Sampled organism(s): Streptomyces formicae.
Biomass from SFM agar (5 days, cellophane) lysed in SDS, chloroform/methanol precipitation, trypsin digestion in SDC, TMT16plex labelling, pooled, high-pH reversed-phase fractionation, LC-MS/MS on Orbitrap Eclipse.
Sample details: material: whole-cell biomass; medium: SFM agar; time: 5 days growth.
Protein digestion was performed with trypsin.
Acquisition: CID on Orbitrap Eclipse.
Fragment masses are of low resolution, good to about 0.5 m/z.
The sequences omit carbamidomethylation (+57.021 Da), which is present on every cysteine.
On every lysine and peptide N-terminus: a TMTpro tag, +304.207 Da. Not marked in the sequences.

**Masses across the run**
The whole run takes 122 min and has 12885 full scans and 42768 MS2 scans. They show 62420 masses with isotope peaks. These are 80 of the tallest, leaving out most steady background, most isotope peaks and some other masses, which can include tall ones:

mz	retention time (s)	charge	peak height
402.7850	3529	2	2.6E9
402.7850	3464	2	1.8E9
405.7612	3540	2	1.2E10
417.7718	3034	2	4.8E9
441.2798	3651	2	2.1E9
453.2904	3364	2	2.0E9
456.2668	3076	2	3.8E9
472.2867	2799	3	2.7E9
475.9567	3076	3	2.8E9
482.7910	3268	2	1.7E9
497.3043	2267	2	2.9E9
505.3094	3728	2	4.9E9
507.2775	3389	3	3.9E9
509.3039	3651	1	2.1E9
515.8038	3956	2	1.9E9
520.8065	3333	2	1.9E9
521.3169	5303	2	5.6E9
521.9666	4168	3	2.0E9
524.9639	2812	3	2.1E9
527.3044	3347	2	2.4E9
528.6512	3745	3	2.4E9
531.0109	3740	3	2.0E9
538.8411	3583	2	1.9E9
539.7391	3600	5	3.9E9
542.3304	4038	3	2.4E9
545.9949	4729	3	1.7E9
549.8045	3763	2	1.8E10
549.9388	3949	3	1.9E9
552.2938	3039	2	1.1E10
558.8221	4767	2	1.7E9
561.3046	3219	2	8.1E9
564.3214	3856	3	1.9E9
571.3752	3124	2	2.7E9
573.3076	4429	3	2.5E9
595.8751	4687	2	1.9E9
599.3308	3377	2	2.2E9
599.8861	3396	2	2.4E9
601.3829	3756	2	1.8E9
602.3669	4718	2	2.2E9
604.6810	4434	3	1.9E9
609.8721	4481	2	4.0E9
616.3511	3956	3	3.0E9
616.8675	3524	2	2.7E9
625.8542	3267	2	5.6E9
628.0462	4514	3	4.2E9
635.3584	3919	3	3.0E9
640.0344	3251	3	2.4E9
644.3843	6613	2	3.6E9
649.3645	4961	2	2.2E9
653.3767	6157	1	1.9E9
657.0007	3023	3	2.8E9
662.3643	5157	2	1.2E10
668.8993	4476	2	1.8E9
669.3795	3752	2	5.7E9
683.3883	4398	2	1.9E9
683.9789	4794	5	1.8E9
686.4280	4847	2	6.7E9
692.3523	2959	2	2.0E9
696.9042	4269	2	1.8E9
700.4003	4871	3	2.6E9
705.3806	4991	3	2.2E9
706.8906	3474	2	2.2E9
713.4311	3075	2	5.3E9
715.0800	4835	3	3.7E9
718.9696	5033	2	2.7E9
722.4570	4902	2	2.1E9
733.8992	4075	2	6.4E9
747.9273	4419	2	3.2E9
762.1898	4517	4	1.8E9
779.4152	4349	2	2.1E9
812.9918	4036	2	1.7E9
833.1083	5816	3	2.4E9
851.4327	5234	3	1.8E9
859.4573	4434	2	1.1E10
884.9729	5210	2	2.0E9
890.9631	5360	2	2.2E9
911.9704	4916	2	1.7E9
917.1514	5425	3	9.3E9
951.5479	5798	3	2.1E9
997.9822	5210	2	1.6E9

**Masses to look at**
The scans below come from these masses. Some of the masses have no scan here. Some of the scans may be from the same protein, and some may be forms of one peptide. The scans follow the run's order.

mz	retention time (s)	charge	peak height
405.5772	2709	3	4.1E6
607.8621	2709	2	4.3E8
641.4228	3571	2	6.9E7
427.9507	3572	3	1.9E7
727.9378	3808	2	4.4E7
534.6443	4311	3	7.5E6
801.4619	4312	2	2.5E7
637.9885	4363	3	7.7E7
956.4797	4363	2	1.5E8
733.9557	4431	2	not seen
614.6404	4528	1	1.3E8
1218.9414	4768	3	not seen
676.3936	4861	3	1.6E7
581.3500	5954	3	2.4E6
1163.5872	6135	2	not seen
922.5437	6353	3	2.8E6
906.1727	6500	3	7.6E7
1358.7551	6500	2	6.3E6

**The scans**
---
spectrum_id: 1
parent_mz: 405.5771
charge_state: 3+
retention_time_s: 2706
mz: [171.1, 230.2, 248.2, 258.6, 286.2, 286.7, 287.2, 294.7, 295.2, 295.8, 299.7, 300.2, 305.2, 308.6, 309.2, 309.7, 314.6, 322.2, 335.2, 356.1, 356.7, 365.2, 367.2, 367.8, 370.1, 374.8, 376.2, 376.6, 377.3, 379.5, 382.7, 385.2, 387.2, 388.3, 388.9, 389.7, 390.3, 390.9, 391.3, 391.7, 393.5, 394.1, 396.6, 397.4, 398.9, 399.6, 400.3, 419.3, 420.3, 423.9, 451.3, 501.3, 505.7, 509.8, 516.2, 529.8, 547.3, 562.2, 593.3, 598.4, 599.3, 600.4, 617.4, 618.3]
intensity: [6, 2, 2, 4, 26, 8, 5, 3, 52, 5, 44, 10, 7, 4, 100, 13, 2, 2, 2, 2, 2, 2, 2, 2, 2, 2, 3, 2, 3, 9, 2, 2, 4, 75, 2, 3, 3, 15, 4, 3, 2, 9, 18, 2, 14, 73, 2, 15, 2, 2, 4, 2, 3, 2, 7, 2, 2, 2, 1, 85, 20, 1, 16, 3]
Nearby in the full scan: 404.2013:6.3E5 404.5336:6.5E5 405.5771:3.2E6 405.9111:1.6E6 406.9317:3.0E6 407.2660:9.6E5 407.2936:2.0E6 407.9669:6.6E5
Ranking:
* NPTPQVVR, 85%
Source protein: Regulatory protein (KY5_0675, A0A291Q2E2)
Peak annotations: 598.4 is y5, 399.6 is parent-H2O^3, 299.7 is y5^2, 617.4 is b3, 419.3 is b1, 398.9 is y7^2, 516.2 is b2, 391.3 is a1, 618.3 is b3 isotope, 420.3 is b1 isotope

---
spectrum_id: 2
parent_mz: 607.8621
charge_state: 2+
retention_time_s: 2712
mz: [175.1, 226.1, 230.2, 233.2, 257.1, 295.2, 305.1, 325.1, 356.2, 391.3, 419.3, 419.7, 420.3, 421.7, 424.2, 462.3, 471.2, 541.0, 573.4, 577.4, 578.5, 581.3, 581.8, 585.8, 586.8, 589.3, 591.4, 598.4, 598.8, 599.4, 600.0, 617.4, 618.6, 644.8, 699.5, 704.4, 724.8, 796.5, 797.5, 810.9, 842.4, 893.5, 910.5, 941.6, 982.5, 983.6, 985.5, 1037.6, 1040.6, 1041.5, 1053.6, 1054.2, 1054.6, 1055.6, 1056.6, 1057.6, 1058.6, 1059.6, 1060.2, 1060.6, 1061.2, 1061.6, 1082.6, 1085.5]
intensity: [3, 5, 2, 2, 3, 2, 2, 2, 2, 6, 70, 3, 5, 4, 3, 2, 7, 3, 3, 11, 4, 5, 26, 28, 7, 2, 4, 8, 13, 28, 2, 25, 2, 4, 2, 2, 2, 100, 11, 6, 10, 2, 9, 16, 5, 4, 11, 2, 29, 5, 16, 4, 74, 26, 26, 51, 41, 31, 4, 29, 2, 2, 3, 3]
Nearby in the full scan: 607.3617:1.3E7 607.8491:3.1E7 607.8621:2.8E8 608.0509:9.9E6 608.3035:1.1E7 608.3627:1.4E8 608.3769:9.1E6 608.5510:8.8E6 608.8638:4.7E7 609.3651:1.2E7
The same neutral mass as scan 1, in a different charge state and at about the same time. Shared peaks include that scan's b1, b3 and y5.
Ranking:
* NPTPQVVR, 99%
Source protein: Regulatory protein (KY5_0675, A0A291Q2E2)
Peak annotations: 796.5 is y7, 419.3 is b1, 1040.6 is b7, 617.4 is b3, 941.6 is b6, 598.8 is parent-H2O^2, 797.5 is y7 isotope, 842.4 is b5, 598.4 is y5, 391.3 is a1, 581.3 is y5-NH3, 1041.5 is b7 isotope, 175.1 is y1, 257.1 is y2-NH3, 589.3 is a3, 356.2 is y3-NH3, 699.5 is y6

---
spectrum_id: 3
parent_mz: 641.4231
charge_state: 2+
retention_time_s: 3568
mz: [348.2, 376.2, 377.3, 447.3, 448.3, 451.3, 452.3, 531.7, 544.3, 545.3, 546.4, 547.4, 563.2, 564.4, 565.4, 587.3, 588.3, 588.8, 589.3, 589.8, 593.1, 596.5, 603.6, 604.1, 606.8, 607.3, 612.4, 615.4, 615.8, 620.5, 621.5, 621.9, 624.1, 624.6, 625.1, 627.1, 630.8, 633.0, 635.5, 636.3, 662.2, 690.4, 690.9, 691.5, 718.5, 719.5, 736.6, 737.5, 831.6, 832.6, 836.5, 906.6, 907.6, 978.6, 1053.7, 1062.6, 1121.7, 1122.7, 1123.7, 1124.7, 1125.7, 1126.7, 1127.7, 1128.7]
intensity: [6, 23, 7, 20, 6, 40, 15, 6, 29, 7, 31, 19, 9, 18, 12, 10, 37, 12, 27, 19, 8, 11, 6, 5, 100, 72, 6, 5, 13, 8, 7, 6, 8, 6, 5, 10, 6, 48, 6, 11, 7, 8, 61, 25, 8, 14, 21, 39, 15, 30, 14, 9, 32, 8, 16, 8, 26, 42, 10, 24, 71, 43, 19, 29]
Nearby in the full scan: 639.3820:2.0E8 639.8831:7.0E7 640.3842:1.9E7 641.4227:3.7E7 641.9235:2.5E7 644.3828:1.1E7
Ranking:
* AAVTAIK, 85%
Source protein: 3-oxoacyl-[acyl-carrier-protein] synthase, KASII (KY5_4558c, A0A291QDI7)
Peak annotations: 451.3 is y1, 546.4 is b3, 376.2 is b1, 736.6 is y4, 447.3 is b2, 564.4 is y2, 831.6 is b6, 452.3 is y1 isotope, 719.5 is y4-NH3, 906.6 is y6, 718.5 is b5, 690.4 is a5, 377.3 is b1 isotope, 448.3 is b2 isotope, 635.5 is y3, 348.2 is a1

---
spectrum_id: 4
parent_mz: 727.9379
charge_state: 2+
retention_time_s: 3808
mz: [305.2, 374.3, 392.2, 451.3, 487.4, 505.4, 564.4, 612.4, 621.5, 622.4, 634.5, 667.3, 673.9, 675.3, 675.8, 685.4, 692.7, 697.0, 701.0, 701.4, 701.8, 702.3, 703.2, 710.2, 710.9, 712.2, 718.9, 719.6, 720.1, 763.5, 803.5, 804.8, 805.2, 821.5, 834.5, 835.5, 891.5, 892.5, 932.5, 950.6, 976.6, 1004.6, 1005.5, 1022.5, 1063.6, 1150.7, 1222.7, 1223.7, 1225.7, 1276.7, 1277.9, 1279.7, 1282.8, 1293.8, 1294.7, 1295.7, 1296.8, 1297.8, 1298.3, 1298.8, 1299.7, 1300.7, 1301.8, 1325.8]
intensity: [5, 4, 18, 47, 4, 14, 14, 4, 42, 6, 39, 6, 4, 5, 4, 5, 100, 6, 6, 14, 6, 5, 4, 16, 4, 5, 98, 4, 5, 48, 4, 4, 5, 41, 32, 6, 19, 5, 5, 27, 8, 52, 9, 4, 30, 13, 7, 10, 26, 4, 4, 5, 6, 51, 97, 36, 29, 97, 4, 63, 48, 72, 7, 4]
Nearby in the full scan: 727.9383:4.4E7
Ranking:
* SLEEAGLK, 99%
Source protein: 3-oxoacyl-[acyl-carrier-protein] synthase, KASII (KY5_4558c, A0A291QDI7)
Peak annotations: 718.9 is parent-H2O^2, 1004.6 is b7, 763.5 is b4, 451.3 is y1, 621.5 is y3, 821.5 is y5, 634.5 is b3, 834.5 is b5, 1063.6 is y7, 950.6 is y6, 891.5 is b6, 392.2 is b1, 505.4 is b2, 564.4 is y2, 1005.5 is b7 isotope, 976.6 is a7, 622.4 is y3 isotope, 835.5 is b5 isotope, 892.5 is b6 isotope, 932.5 is y6-H2O, 803.5 is y5-H2O, 487.4 is b2-H2O

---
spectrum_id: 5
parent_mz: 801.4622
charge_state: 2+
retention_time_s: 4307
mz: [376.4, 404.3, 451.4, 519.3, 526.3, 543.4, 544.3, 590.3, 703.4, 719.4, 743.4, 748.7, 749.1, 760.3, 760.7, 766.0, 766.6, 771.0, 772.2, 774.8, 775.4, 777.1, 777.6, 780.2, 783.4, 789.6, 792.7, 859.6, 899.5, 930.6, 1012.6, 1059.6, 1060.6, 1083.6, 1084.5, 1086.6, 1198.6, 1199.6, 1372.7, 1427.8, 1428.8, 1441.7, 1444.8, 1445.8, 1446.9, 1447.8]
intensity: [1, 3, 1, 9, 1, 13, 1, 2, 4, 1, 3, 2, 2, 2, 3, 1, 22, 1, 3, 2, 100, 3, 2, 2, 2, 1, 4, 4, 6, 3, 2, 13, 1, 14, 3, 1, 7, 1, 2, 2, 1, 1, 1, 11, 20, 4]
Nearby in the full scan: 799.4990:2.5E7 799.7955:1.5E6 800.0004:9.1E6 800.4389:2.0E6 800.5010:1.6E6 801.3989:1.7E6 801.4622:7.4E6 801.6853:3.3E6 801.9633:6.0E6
Ranking:
* VDALGVAEPSIAR, 99%
Source protein: Multifunctional fusion protein (secF, A0A291Q185)
Peak annotations: 1083.6 is y11, 543.4 is y5, 1059.6 is b8, 519.3 is b2, 1198.6 is y12, 899.5 is y9, 792.7 is parent-H2O^2, 703.4 is b4, 859.6 is b6, 404.3 is b1, 930.6 is b7, 743.4 is y7, 1084.5 is y11 isotope, 1012.6 is y10, 590.3 is b3, 760.3 is b5, 1427.8 is b12, 1428.8 is b12 isotope, 1199.6 is y12 isotope, 544.3 is y5 isotope, 1060.6 is b8 isotope

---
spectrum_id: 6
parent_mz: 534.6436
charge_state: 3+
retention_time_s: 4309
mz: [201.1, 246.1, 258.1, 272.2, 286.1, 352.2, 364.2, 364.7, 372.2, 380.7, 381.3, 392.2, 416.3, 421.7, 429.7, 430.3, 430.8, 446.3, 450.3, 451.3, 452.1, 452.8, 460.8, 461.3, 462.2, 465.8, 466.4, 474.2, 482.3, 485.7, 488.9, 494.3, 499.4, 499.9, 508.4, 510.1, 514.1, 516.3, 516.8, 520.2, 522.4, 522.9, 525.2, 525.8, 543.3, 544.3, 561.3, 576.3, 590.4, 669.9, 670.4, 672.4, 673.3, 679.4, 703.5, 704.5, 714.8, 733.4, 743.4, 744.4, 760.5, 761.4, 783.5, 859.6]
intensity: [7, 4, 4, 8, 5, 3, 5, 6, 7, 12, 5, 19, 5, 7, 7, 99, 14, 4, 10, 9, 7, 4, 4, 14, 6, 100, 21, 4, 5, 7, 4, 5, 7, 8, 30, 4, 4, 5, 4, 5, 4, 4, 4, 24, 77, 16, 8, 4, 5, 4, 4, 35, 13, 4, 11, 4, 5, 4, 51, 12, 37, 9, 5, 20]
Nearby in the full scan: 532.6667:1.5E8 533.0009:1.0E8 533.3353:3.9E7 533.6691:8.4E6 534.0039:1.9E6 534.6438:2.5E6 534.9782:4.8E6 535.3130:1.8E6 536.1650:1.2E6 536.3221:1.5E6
Same neutral mass as scan 5, at another charge and at about the same time. Shared peaks include scan 5's b3, b4, b5, b6, y5 and y7.
Ranking:
* VDALGVAEPSIAR, 99%
Source protein: Multifunctional fusion protein (secF, A0A291Q185)
Peak annotations: 465.8 is b7^2, 430.3 is b6^2, 543.3 is y5, 743.4 is y7, 760.5 is b5, 672.4 is y6, 859.6 is b6, 544.3 is y5 isotope, 673.3 is y6 isotope, 380.7 is b5^2, 744.4 is y7 isotope, 703.5 is b4, 450.3 is y9^2, 761.4 is b5 isotope, 372.2 is y7^2, 590.4 is b3, 704.5 is b4 isotope, 246.1 is y2, 446.3 is y4

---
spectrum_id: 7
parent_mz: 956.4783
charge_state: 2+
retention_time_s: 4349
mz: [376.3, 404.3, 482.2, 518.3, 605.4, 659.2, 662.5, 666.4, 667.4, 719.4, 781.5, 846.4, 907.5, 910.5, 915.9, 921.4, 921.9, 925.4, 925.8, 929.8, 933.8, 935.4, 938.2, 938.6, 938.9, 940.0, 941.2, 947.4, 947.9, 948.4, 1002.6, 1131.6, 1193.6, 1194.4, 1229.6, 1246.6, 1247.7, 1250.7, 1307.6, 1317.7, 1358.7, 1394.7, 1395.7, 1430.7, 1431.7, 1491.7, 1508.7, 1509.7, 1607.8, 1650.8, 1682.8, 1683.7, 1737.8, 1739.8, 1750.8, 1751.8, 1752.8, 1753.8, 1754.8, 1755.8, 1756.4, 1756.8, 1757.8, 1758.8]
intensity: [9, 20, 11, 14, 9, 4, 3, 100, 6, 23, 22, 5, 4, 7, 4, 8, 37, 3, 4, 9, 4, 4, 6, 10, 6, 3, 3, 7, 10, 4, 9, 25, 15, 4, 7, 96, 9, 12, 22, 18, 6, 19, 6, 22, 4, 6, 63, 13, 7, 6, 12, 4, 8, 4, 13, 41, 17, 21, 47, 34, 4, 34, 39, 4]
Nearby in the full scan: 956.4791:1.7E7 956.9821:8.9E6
Ranking:
* VNSGGPWEDAIGYSR, 99%
Source protein: Translation initiation inhibitor, yjgF family (KY5_2026c, A0A291Q6H6)
Peak annotations: 666.4 is y6, 1246.6 is b9, 1508.7 is y14, 1131.6 is b8, 719.4 is b5, 1430.7 is b11, 1307.6 is y12, 781.5 is y7, 404.3 is b1, 1394.7 is y13, 1317.7 is b10, 1193.6 is y10, 518.3 is b2, 1509.7 is y14 isotope, 1250.7 is y11, 482.2 is y4, 605.4 is b3, 1247.7 is b9 isotope, 1002.6 is b7, 376.3 is a1, 1737.8 is b14, 947.4 is parent-H2O^2, 910.5 is y8, 1229.6 is b9-NH3, 1650.8 is b13, 667.4 is y6 isotope, 1395.7 is y13 isotope, 1491.7 is y14-NH3, 1431.7 is b11 isotope, 1194.4 is y10 isotope, 662.5 is b4

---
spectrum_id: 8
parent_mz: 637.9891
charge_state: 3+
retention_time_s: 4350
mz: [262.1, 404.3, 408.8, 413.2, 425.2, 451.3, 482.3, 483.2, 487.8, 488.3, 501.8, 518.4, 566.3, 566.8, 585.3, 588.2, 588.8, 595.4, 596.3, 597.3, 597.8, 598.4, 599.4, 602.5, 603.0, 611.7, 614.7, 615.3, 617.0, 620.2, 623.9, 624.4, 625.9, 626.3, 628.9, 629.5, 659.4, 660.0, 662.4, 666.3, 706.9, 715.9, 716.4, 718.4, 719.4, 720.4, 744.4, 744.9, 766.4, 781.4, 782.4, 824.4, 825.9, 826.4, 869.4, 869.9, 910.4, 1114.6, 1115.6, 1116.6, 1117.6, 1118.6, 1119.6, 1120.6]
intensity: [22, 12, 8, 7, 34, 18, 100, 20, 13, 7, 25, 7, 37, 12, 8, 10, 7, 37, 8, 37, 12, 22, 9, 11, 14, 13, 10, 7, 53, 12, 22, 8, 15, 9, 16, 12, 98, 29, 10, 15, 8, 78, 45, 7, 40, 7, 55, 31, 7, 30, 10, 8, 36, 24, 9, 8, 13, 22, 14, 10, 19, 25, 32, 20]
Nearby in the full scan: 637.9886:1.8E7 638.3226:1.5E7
The same neutral mass as scan 7, in a different charge state and at about the same time. Shared peaks include that scan's b1, b2, b4, b5, y4, y6, y7 and y8.
Ranking:
* VNSGGPWEDAIGYSR, 99%
Source protein: Translation initiation inhibitor, yjgF family (KY5_2026c, A0A291Q6H6)
Peak annotations: 482.3 is y4, 659.4 is b10^2, 715.9 is b11^2, 744.4 is b12^2, 719.4 is b5, 566.3 is b8^2, 595.4 is y5, 597.3 is y10^2, 825.9 is b13^2, 425.2 is y3, 781.4 is y7, 501.8 is b7^2, 262.1 is y2, 623.9 is b9^2, 1114.6 is b8-NH3, 483.2 is y4 isotope, 666.3 is y6, 625.9 is y11^2, 1115.6 is b8-NH3 isotope, 910.4 is y8, 404.3 is b1, 782.4 is y7 isotope, 662.4 is b4, 869.4 is b14^2, 706.9 is b11-H2O^2, 596.3 is y5 isotope, 720.4 is b5 isotope, 518.4 is b2

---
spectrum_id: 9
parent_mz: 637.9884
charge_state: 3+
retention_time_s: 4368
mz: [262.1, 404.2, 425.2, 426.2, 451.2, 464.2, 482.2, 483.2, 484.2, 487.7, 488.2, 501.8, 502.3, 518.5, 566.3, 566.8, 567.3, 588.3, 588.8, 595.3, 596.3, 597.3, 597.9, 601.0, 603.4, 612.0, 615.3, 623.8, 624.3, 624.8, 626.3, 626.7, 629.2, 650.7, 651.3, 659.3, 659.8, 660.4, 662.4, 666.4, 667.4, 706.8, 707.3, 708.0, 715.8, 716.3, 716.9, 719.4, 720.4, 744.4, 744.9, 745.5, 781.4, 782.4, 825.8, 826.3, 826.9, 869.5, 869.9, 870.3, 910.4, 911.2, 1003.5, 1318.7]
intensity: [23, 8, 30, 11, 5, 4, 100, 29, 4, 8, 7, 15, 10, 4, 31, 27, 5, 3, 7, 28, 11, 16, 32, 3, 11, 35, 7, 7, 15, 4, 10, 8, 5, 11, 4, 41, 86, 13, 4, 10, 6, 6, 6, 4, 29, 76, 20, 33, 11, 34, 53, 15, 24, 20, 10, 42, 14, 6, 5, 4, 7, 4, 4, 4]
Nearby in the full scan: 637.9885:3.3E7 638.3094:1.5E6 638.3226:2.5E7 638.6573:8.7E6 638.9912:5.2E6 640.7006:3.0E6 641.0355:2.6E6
Same neutral mass as scan 7, in a different charge state and at about the same time. The peaks in common include scan 7's b1, b4, b5, y4, y6, y7 and y8.
Ranking:
* VNSGGPWEDAIGYSR, 99%
Source protein: Translation initiation inhibitor, yjgF family (KY5_2026c, A0A291Q6H6)
Peak annotations: 482.2 is y4, 716.3 is b11^2, 826.3 is b13^2, 659.3 is b10^2, 744.4 is b12^2, 719.4 is b5, 566.3 is b8^2, 425.2 is y3, 483.2 is y4 isotope, 595.3 is y5, 781.4 is y7, 262.1 is y2, 597.3 is y10^2, 624.3 is b9^2, 501.8 is b7^2, 720.4 is b5 isotope, 426.2 is y3 isotope, 596.3 is y5 isotope, 666.4 is y6, 626.3 is y11^2, 404.2 is b1, 910.4 is y8, 706.8 is b11-H2O^2, 667.4 is y6 isotope, 869.5 is b14^2, 662.4 is b4, 911.2 is y8 isotope, 464.2 is y4-H2O

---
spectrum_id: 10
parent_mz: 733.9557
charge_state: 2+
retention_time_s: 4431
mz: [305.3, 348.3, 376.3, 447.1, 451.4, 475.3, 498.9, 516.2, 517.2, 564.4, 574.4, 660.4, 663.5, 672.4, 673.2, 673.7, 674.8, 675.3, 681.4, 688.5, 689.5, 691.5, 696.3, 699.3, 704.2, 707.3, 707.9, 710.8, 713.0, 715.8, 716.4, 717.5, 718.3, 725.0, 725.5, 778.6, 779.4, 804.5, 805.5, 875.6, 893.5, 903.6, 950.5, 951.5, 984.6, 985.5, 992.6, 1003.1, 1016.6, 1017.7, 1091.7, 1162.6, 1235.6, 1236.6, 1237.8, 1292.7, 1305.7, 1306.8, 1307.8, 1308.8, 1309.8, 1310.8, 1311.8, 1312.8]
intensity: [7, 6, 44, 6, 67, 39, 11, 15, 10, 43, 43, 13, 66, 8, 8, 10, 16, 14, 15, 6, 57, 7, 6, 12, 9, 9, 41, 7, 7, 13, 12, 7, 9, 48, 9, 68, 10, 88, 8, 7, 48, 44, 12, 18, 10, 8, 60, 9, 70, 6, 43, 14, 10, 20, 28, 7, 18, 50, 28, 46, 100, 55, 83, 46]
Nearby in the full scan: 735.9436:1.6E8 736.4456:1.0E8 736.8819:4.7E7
Ranking:
* AVVDDVLK, 99%
Source protein: Ribosomal RNA small subunit methyltransferase B (KY5_1251c, A0A291Q3H9)
Peak annotations: 804.5 is b5, 1016.6 is b7, 778.6 is y4, 451.4 is y1, 663.5 is y3, 992.6 is y6, 689.5 is b4, 893.5 is y5, 725.0 is parent-H2O^2, 903.6 is b6, 376.3 is b1, 564.4 is y2, 574.4 is b3, 1091.7 is y7, 475.3 is b2, 779.4 is y4 isotope, 805.5 is b5 isotope, 348.3 is a1, 1017.7 is b7 isotope

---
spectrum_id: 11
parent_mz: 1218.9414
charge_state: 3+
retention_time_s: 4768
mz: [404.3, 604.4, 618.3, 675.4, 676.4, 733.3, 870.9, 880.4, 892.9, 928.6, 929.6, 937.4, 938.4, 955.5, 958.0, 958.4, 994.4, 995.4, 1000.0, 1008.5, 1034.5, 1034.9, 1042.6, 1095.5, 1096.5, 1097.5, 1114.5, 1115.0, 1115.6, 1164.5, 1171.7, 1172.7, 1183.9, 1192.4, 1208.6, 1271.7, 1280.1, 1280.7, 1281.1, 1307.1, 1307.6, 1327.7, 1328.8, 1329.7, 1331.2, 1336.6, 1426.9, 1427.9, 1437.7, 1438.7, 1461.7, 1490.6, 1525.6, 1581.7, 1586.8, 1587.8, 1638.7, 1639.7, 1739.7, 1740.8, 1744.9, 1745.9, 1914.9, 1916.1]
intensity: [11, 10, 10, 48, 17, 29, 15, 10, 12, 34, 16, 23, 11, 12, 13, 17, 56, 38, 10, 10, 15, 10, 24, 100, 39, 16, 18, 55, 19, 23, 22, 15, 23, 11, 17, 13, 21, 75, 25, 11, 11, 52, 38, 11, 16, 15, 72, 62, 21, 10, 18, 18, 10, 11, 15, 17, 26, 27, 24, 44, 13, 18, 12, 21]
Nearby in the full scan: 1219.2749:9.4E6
Ranking:
* VISAPGVNEGVVCGTGITGGSTQITGGFDQDEAR picked at isotope +1, 95%
Source protein: Multifunctional fusion protein (secF, A0A291Q185)
Peak annotations: 1095.5 is y10, 1426.9 is b12, 1427.9 is b12 isotope, 994.4 is y9, 1327.7 is b11, 675.4 is b4, 1740.8 is b33^2, 1096.5 is y10 isotope, 995.4 is y9 isotope, 1328.8 is b11 isotope, 928.6 is b7, 733.3 is y6, 1639.7 is y16 isotope, 1638.7 is y16, 1042.6 is b8, 1739.7 is y17, 937.4 is y8, 1171.7 is b9, 1437.7 is y13, 1280.1 is b24^2, 1114.5 is y22^2, 1490.6 is y30^2, 1461.7 is b28^2, 1208.6 is y11, 1587.8 is b13 isotope, 958.4 is b17^2, 676.4 is b4 isotope, 929.6 is b7 isotope, 1331.2 is b25^2, 1034.5 is y21^2, 1172.7 is b9 isotope, 1336.6 is y12, 870.9 is y17^2, 1586.8 is b13, 1744.9 is b15, 955.5 is y19^2, 404.3 is b1, 938.4 is y8 isotope, 1581.7 is y15, 618.3 is y5, 1438.7 is y13 isotope, 1008.5 is b18^2, 880.4 is y7, 604.4 is b3, 1525.6 is y31^2

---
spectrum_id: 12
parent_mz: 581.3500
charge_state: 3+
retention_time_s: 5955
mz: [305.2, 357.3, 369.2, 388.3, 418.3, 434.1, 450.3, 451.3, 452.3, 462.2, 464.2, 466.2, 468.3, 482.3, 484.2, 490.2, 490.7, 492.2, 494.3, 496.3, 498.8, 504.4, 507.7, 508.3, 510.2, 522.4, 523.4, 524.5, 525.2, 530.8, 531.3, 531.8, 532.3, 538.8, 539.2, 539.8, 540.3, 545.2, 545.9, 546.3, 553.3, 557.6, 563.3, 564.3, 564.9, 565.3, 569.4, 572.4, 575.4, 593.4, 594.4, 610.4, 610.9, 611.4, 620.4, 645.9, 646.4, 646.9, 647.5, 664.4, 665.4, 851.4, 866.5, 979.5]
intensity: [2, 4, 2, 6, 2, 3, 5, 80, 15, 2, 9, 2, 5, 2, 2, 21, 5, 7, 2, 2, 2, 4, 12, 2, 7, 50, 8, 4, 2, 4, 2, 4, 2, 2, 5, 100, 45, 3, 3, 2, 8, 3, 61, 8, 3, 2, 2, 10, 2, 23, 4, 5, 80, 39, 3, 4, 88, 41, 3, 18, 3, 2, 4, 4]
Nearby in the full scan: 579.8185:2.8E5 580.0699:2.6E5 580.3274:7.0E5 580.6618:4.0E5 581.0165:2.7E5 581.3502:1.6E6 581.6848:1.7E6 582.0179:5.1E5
Ranking:
* DFLGELVAAAK, 98%
Source protein: alpha-L-fucosidase (KY5_7975c, A0A291QNC3)
Peak annotations: 539.8 is b7^2, 646.4 is b10^2 or y4-H2O, 451.3 is y1, 610.9 is b9^2, 522.4 is y2, 593.4 is y3, 490.2 is b6^2, 664.4 is y4, 452.3 is y1 isotope, 523.4 is y2 isotope, 539.2 is a2, 866.5 is b5, 594.4 is y3 isotope, 504.4 is y2-H2O, 979.5 is b6, 665.4 is y4 isotope

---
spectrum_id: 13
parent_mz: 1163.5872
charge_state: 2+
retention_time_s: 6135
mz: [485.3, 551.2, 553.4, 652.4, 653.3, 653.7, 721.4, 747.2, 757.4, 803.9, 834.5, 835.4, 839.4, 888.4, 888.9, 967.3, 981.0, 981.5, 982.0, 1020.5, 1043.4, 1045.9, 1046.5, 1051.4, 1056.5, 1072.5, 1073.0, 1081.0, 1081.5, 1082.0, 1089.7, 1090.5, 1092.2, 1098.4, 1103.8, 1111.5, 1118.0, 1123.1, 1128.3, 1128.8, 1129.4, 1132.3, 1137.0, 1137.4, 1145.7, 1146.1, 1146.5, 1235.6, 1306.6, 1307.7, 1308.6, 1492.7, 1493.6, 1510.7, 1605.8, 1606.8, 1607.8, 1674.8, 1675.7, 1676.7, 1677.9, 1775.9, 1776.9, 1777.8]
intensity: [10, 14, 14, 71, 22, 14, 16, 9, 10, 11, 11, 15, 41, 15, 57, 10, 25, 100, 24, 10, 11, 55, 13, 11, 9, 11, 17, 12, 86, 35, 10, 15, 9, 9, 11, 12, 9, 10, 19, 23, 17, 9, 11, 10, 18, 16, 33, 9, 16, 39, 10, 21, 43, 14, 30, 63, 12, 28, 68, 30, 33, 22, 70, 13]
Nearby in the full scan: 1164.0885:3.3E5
Ranking:
* TFVPGQDDAAWLAVNAEAF, 90%
Source protein: Mycothiol acetyltransferase (mshD, A0A291QAJ3)
Peak annotations: 652.4 is b3, 1146.5 is b8-H2O, 1605.8 is b12, 1674.8 is y16, 653.3 is b3 isotope, 1775.9 is b14, 1492.7 is b11, 1306.6 is b10, 721.4 is a4 or y7, 553.4 is b2, 551.2 is y5, 834.5 is y8, 1020.5 is y9, 1235.6 is b9

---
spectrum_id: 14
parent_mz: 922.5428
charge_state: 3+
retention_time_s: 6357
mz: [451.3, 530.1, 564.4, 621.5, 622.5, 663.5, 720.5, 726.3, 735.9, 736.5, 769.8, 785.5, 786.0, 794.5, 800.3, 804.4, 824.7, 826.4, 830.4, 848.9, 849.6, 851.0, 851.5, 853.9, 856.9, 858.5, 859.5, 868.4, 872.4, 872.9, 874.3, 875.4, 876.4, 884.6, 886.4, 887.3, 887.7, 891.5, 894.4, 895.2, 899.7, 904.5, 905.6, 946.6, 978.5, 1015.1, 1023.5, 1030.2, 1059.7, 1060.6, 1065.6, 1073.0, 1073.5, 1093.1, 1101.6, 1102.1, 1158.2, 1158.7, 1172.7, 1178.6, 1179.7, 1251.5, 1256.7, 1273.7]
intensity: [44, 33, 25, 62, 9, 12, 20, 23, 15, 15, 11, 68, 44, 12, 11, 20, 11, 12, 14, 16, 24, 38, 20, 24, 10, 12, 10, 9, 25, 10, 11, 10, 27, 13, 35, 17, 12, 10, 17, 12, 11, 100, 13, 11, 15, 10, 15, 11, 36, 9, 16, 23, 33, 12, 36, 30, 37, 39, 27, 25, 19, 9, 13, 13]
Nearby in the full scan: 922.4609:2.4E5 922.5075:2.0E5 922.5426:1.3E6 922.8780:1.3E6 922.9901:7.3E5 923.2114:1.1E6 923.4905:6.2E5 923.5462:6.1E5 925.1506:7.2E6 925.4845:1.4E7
Ranking: unidentified

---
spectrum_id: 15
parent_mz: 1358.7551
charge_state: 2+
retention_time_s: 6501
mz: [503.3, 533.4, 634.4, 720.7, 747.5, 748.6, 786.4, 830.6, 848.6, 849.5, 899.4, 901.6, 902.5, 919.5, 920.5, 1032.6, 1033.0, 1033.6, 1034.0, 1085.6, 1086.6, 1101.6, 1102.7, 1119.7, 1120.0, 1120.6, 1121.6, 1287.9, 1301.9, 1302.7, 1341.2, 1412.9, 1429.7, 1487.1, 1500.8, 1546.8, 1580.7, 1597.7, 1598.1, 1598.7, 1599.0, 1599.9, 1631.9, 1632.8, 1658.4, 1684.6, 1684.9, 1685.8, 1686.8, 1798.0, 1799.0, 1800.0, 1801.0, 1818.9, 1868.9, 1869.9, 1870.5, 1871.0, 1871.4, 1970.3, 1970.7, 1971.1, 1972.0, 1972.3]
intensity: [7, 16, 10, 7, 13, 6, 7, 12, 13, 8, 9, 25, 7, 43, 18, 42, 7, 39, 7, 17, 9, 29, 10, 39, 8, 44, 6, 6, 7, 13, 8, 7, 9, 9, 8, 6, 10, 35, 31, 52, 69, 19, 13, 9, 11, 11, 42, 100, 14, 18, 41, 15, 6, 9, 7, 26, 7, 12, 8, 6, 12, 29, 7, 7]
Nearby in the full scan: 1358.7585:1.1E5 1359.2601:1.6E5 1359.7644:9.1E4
Ranking:
* IDTLTALSPAQSESVLGLLADAAR, 99%
Source protein: Mycothiol acetyltransferase (mshD, A0A291QAJ3)
Peak annotations: 919.5 is b6, 1032.6 is b7, 1684.9 is y17, 1119.7 is b8, 1597.7 is y16, 1971.1 is b17-NH3, 1101.6 is b8-H2O, 901.6 is b6-H2O, 1798.0 is y18, 920.5 is b6 isotope, 1085.6 is y11, 533.4 is b2, 747.5 is b4, 848.6 is b5, 1631.9 is b13, 830.6 is b5-H2O, 634.4 is b3, 1102.7 is b8-H2O isotope, 899.4 is y9 or y18^2, 1429.7 is y14, 1632.8 is b13 isotope, 1086.6 is y11 isotope, 1500.8 is y15, 849.5 is b5 isotope, 1972.0 is b17-NH3 isotope, 1301.9 is y13, 503.3 is y5, 786.4 is y8, 1287.9 is b10, 748.6 is b4 isotope

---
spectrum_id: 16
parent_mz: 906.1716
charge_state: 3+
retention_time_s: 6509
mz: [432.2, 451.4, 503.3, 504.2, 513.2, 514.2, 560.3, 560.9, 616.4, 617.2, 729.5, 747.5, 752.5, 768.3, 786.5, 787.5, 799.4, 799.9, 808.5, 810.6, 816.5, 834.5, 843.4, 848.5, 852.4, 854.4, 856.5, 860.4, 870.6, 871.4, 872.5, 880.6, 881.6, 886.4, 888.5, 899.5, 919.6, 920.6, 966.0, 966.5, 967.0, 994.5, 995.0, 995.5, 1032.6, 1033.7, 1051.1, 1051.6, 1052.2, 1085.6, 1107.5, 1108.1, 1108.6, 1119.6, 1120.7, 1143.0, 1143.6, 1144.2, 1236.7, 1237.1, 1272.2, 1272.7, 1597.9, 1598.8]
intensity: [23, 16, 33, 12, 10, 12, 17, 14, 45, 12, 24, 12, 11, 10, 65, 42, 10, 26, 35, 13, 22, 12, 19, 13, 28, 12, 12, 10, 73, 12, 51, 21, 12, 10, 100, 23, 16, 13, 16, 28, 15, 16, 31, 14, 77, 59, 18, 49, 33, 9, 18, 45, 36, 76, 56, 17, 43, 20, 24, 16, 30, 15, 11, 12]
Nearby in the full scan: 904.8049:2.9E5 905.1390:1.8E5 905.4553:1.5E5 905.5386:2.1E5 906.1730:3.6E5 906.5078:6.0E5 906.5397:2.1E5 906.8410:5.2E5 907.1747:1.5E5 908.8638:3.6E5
The same neutral mass as scan 15, in a different charge state and at about the same time. Shared peaks include scan 15's b5, b6, b7, b8, y5, y8, y11 and y16.
Ranking:
* IDTLTALSPAQSESVLGLLADAAR, 99%
Source protein: Mycothiol acetyltransferase (mshD, A0A291QAJ3)
Peak annotations: 1032.6 is b7, 1119.6 is b8, 786.5 is y8, 1033.7 is b7 isotope, 1120.7 is b8 isotope, 1051.6 is b18^2, 1108.1 is b19^2, 616.4 is y6, 1143.6 is b20^2, 787.5 is y8 isotope, 503.3 is y5, 995.0 is b17^2, 1272.2 is b23^2, 799.9 is y16^2, 1236.7 is b22^2, 729.5 is y7 or b4-H2O, 432.2 is y4, 899.5 is y9, 816.5 is b13^2, 843.4 is y17^2, 919.6 is b6, 966.0 is b16^2, 848.5 is b5, 747.5 is b4, 617.2 is y6 isotope, 504.2 is y5 isotope, 1598.8 is y16 isotope, 1597.9 is y16, 1085.6 is y11

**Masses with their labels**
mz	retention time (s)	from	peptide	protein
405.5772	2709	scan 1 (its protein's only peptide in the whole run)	NPTPQVVR	Regulatory protein (A0A291Q2E2) (rests on one peptide)
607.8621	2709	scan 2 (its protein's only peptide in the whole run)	NPTPQVVR	Regulatory protein (A0A291Q2E2) (rests on one peptide)
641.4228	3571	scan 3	AAVTAIK	3-oxoacyl-[acyl-carrier-protein] synthase, KASII (A0A291QDI7)
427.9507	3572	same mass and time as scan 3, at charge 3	AAVTAIK	3-oxoacyl-[acyl-carrier-protein] synthase, KASII (A0A291QDI7)
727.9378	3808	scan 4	SLEEAGLK	3-oxoacyl-[acyl-carrier-protein] synthase, KASII (A0A291QDI7)
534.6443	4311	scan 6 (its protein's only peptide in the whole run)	VDALGVAEPSIAR	secF (rests on one peptide)
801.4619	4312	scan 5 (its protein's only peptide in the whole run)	VDALGVAEPSIAR	secF (rests on one peptide)
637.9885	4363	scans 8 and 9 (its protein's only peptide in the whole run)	VNSGGPWEDAIGYSR	Translation initiation inhibitor, yjgF family (A0A291Q6H6) (rests on one peptide)
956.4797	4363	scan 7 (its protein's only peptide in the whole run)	VNSGGPWEDAIGYSR	Translation initiation inhibitor, yjgF family (A0A291Q6H6) (rests on one peptide)
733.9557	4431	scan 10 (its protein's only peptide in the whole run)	AVVDDVLK	Ribosomal RNA small subunit methyltransferase B (A0A291Q3H9) (rests on one peptide)
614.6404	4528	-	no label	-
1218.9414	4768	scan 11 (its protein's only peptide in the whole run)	VISAPGVNEGVVCGTGITGGSTQITGGFDQDEAR picked at isotope +1	secF (rests on one peptide)
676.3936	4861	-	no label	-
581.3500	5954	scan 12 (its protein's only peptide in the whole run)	DFLGELVAAAK	alpha-L-fucosidase (A0A291QNC3) (rests on one peptide)
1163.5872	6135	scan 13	TFVPGQDDAAWLAVNAEAF	mshD
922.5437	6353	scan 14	no label	-
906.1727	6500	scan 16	IDTLTALSPAQSESVLGLLADAAR	mshD
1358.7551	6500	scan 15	IDTLTALSPAQSESVLGLLADAAR	mshD

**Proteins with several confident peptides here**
- Scans 3 and 4: 2 peptides of 3-oxoacyl-[acyl-carrier-protein] synthase, KASII (KY5_4558c, A0A291QDI7). These scans cover residues 284-291 and 323-329 of its 406 residues.
- Scans 5, 6 and 11: 2 peptides of Multifunctional fusion protein (secF, A0A291Q185). These scans cover residues 68-80 and 212-245 of its 776 residues.
- Scans 13, 15 and 16: 2 peptides of Mycothiol acetyltransferase (mshD, A0A291QAJ3). These scans cover residues 19-42 and 173-191 of its 312 residues.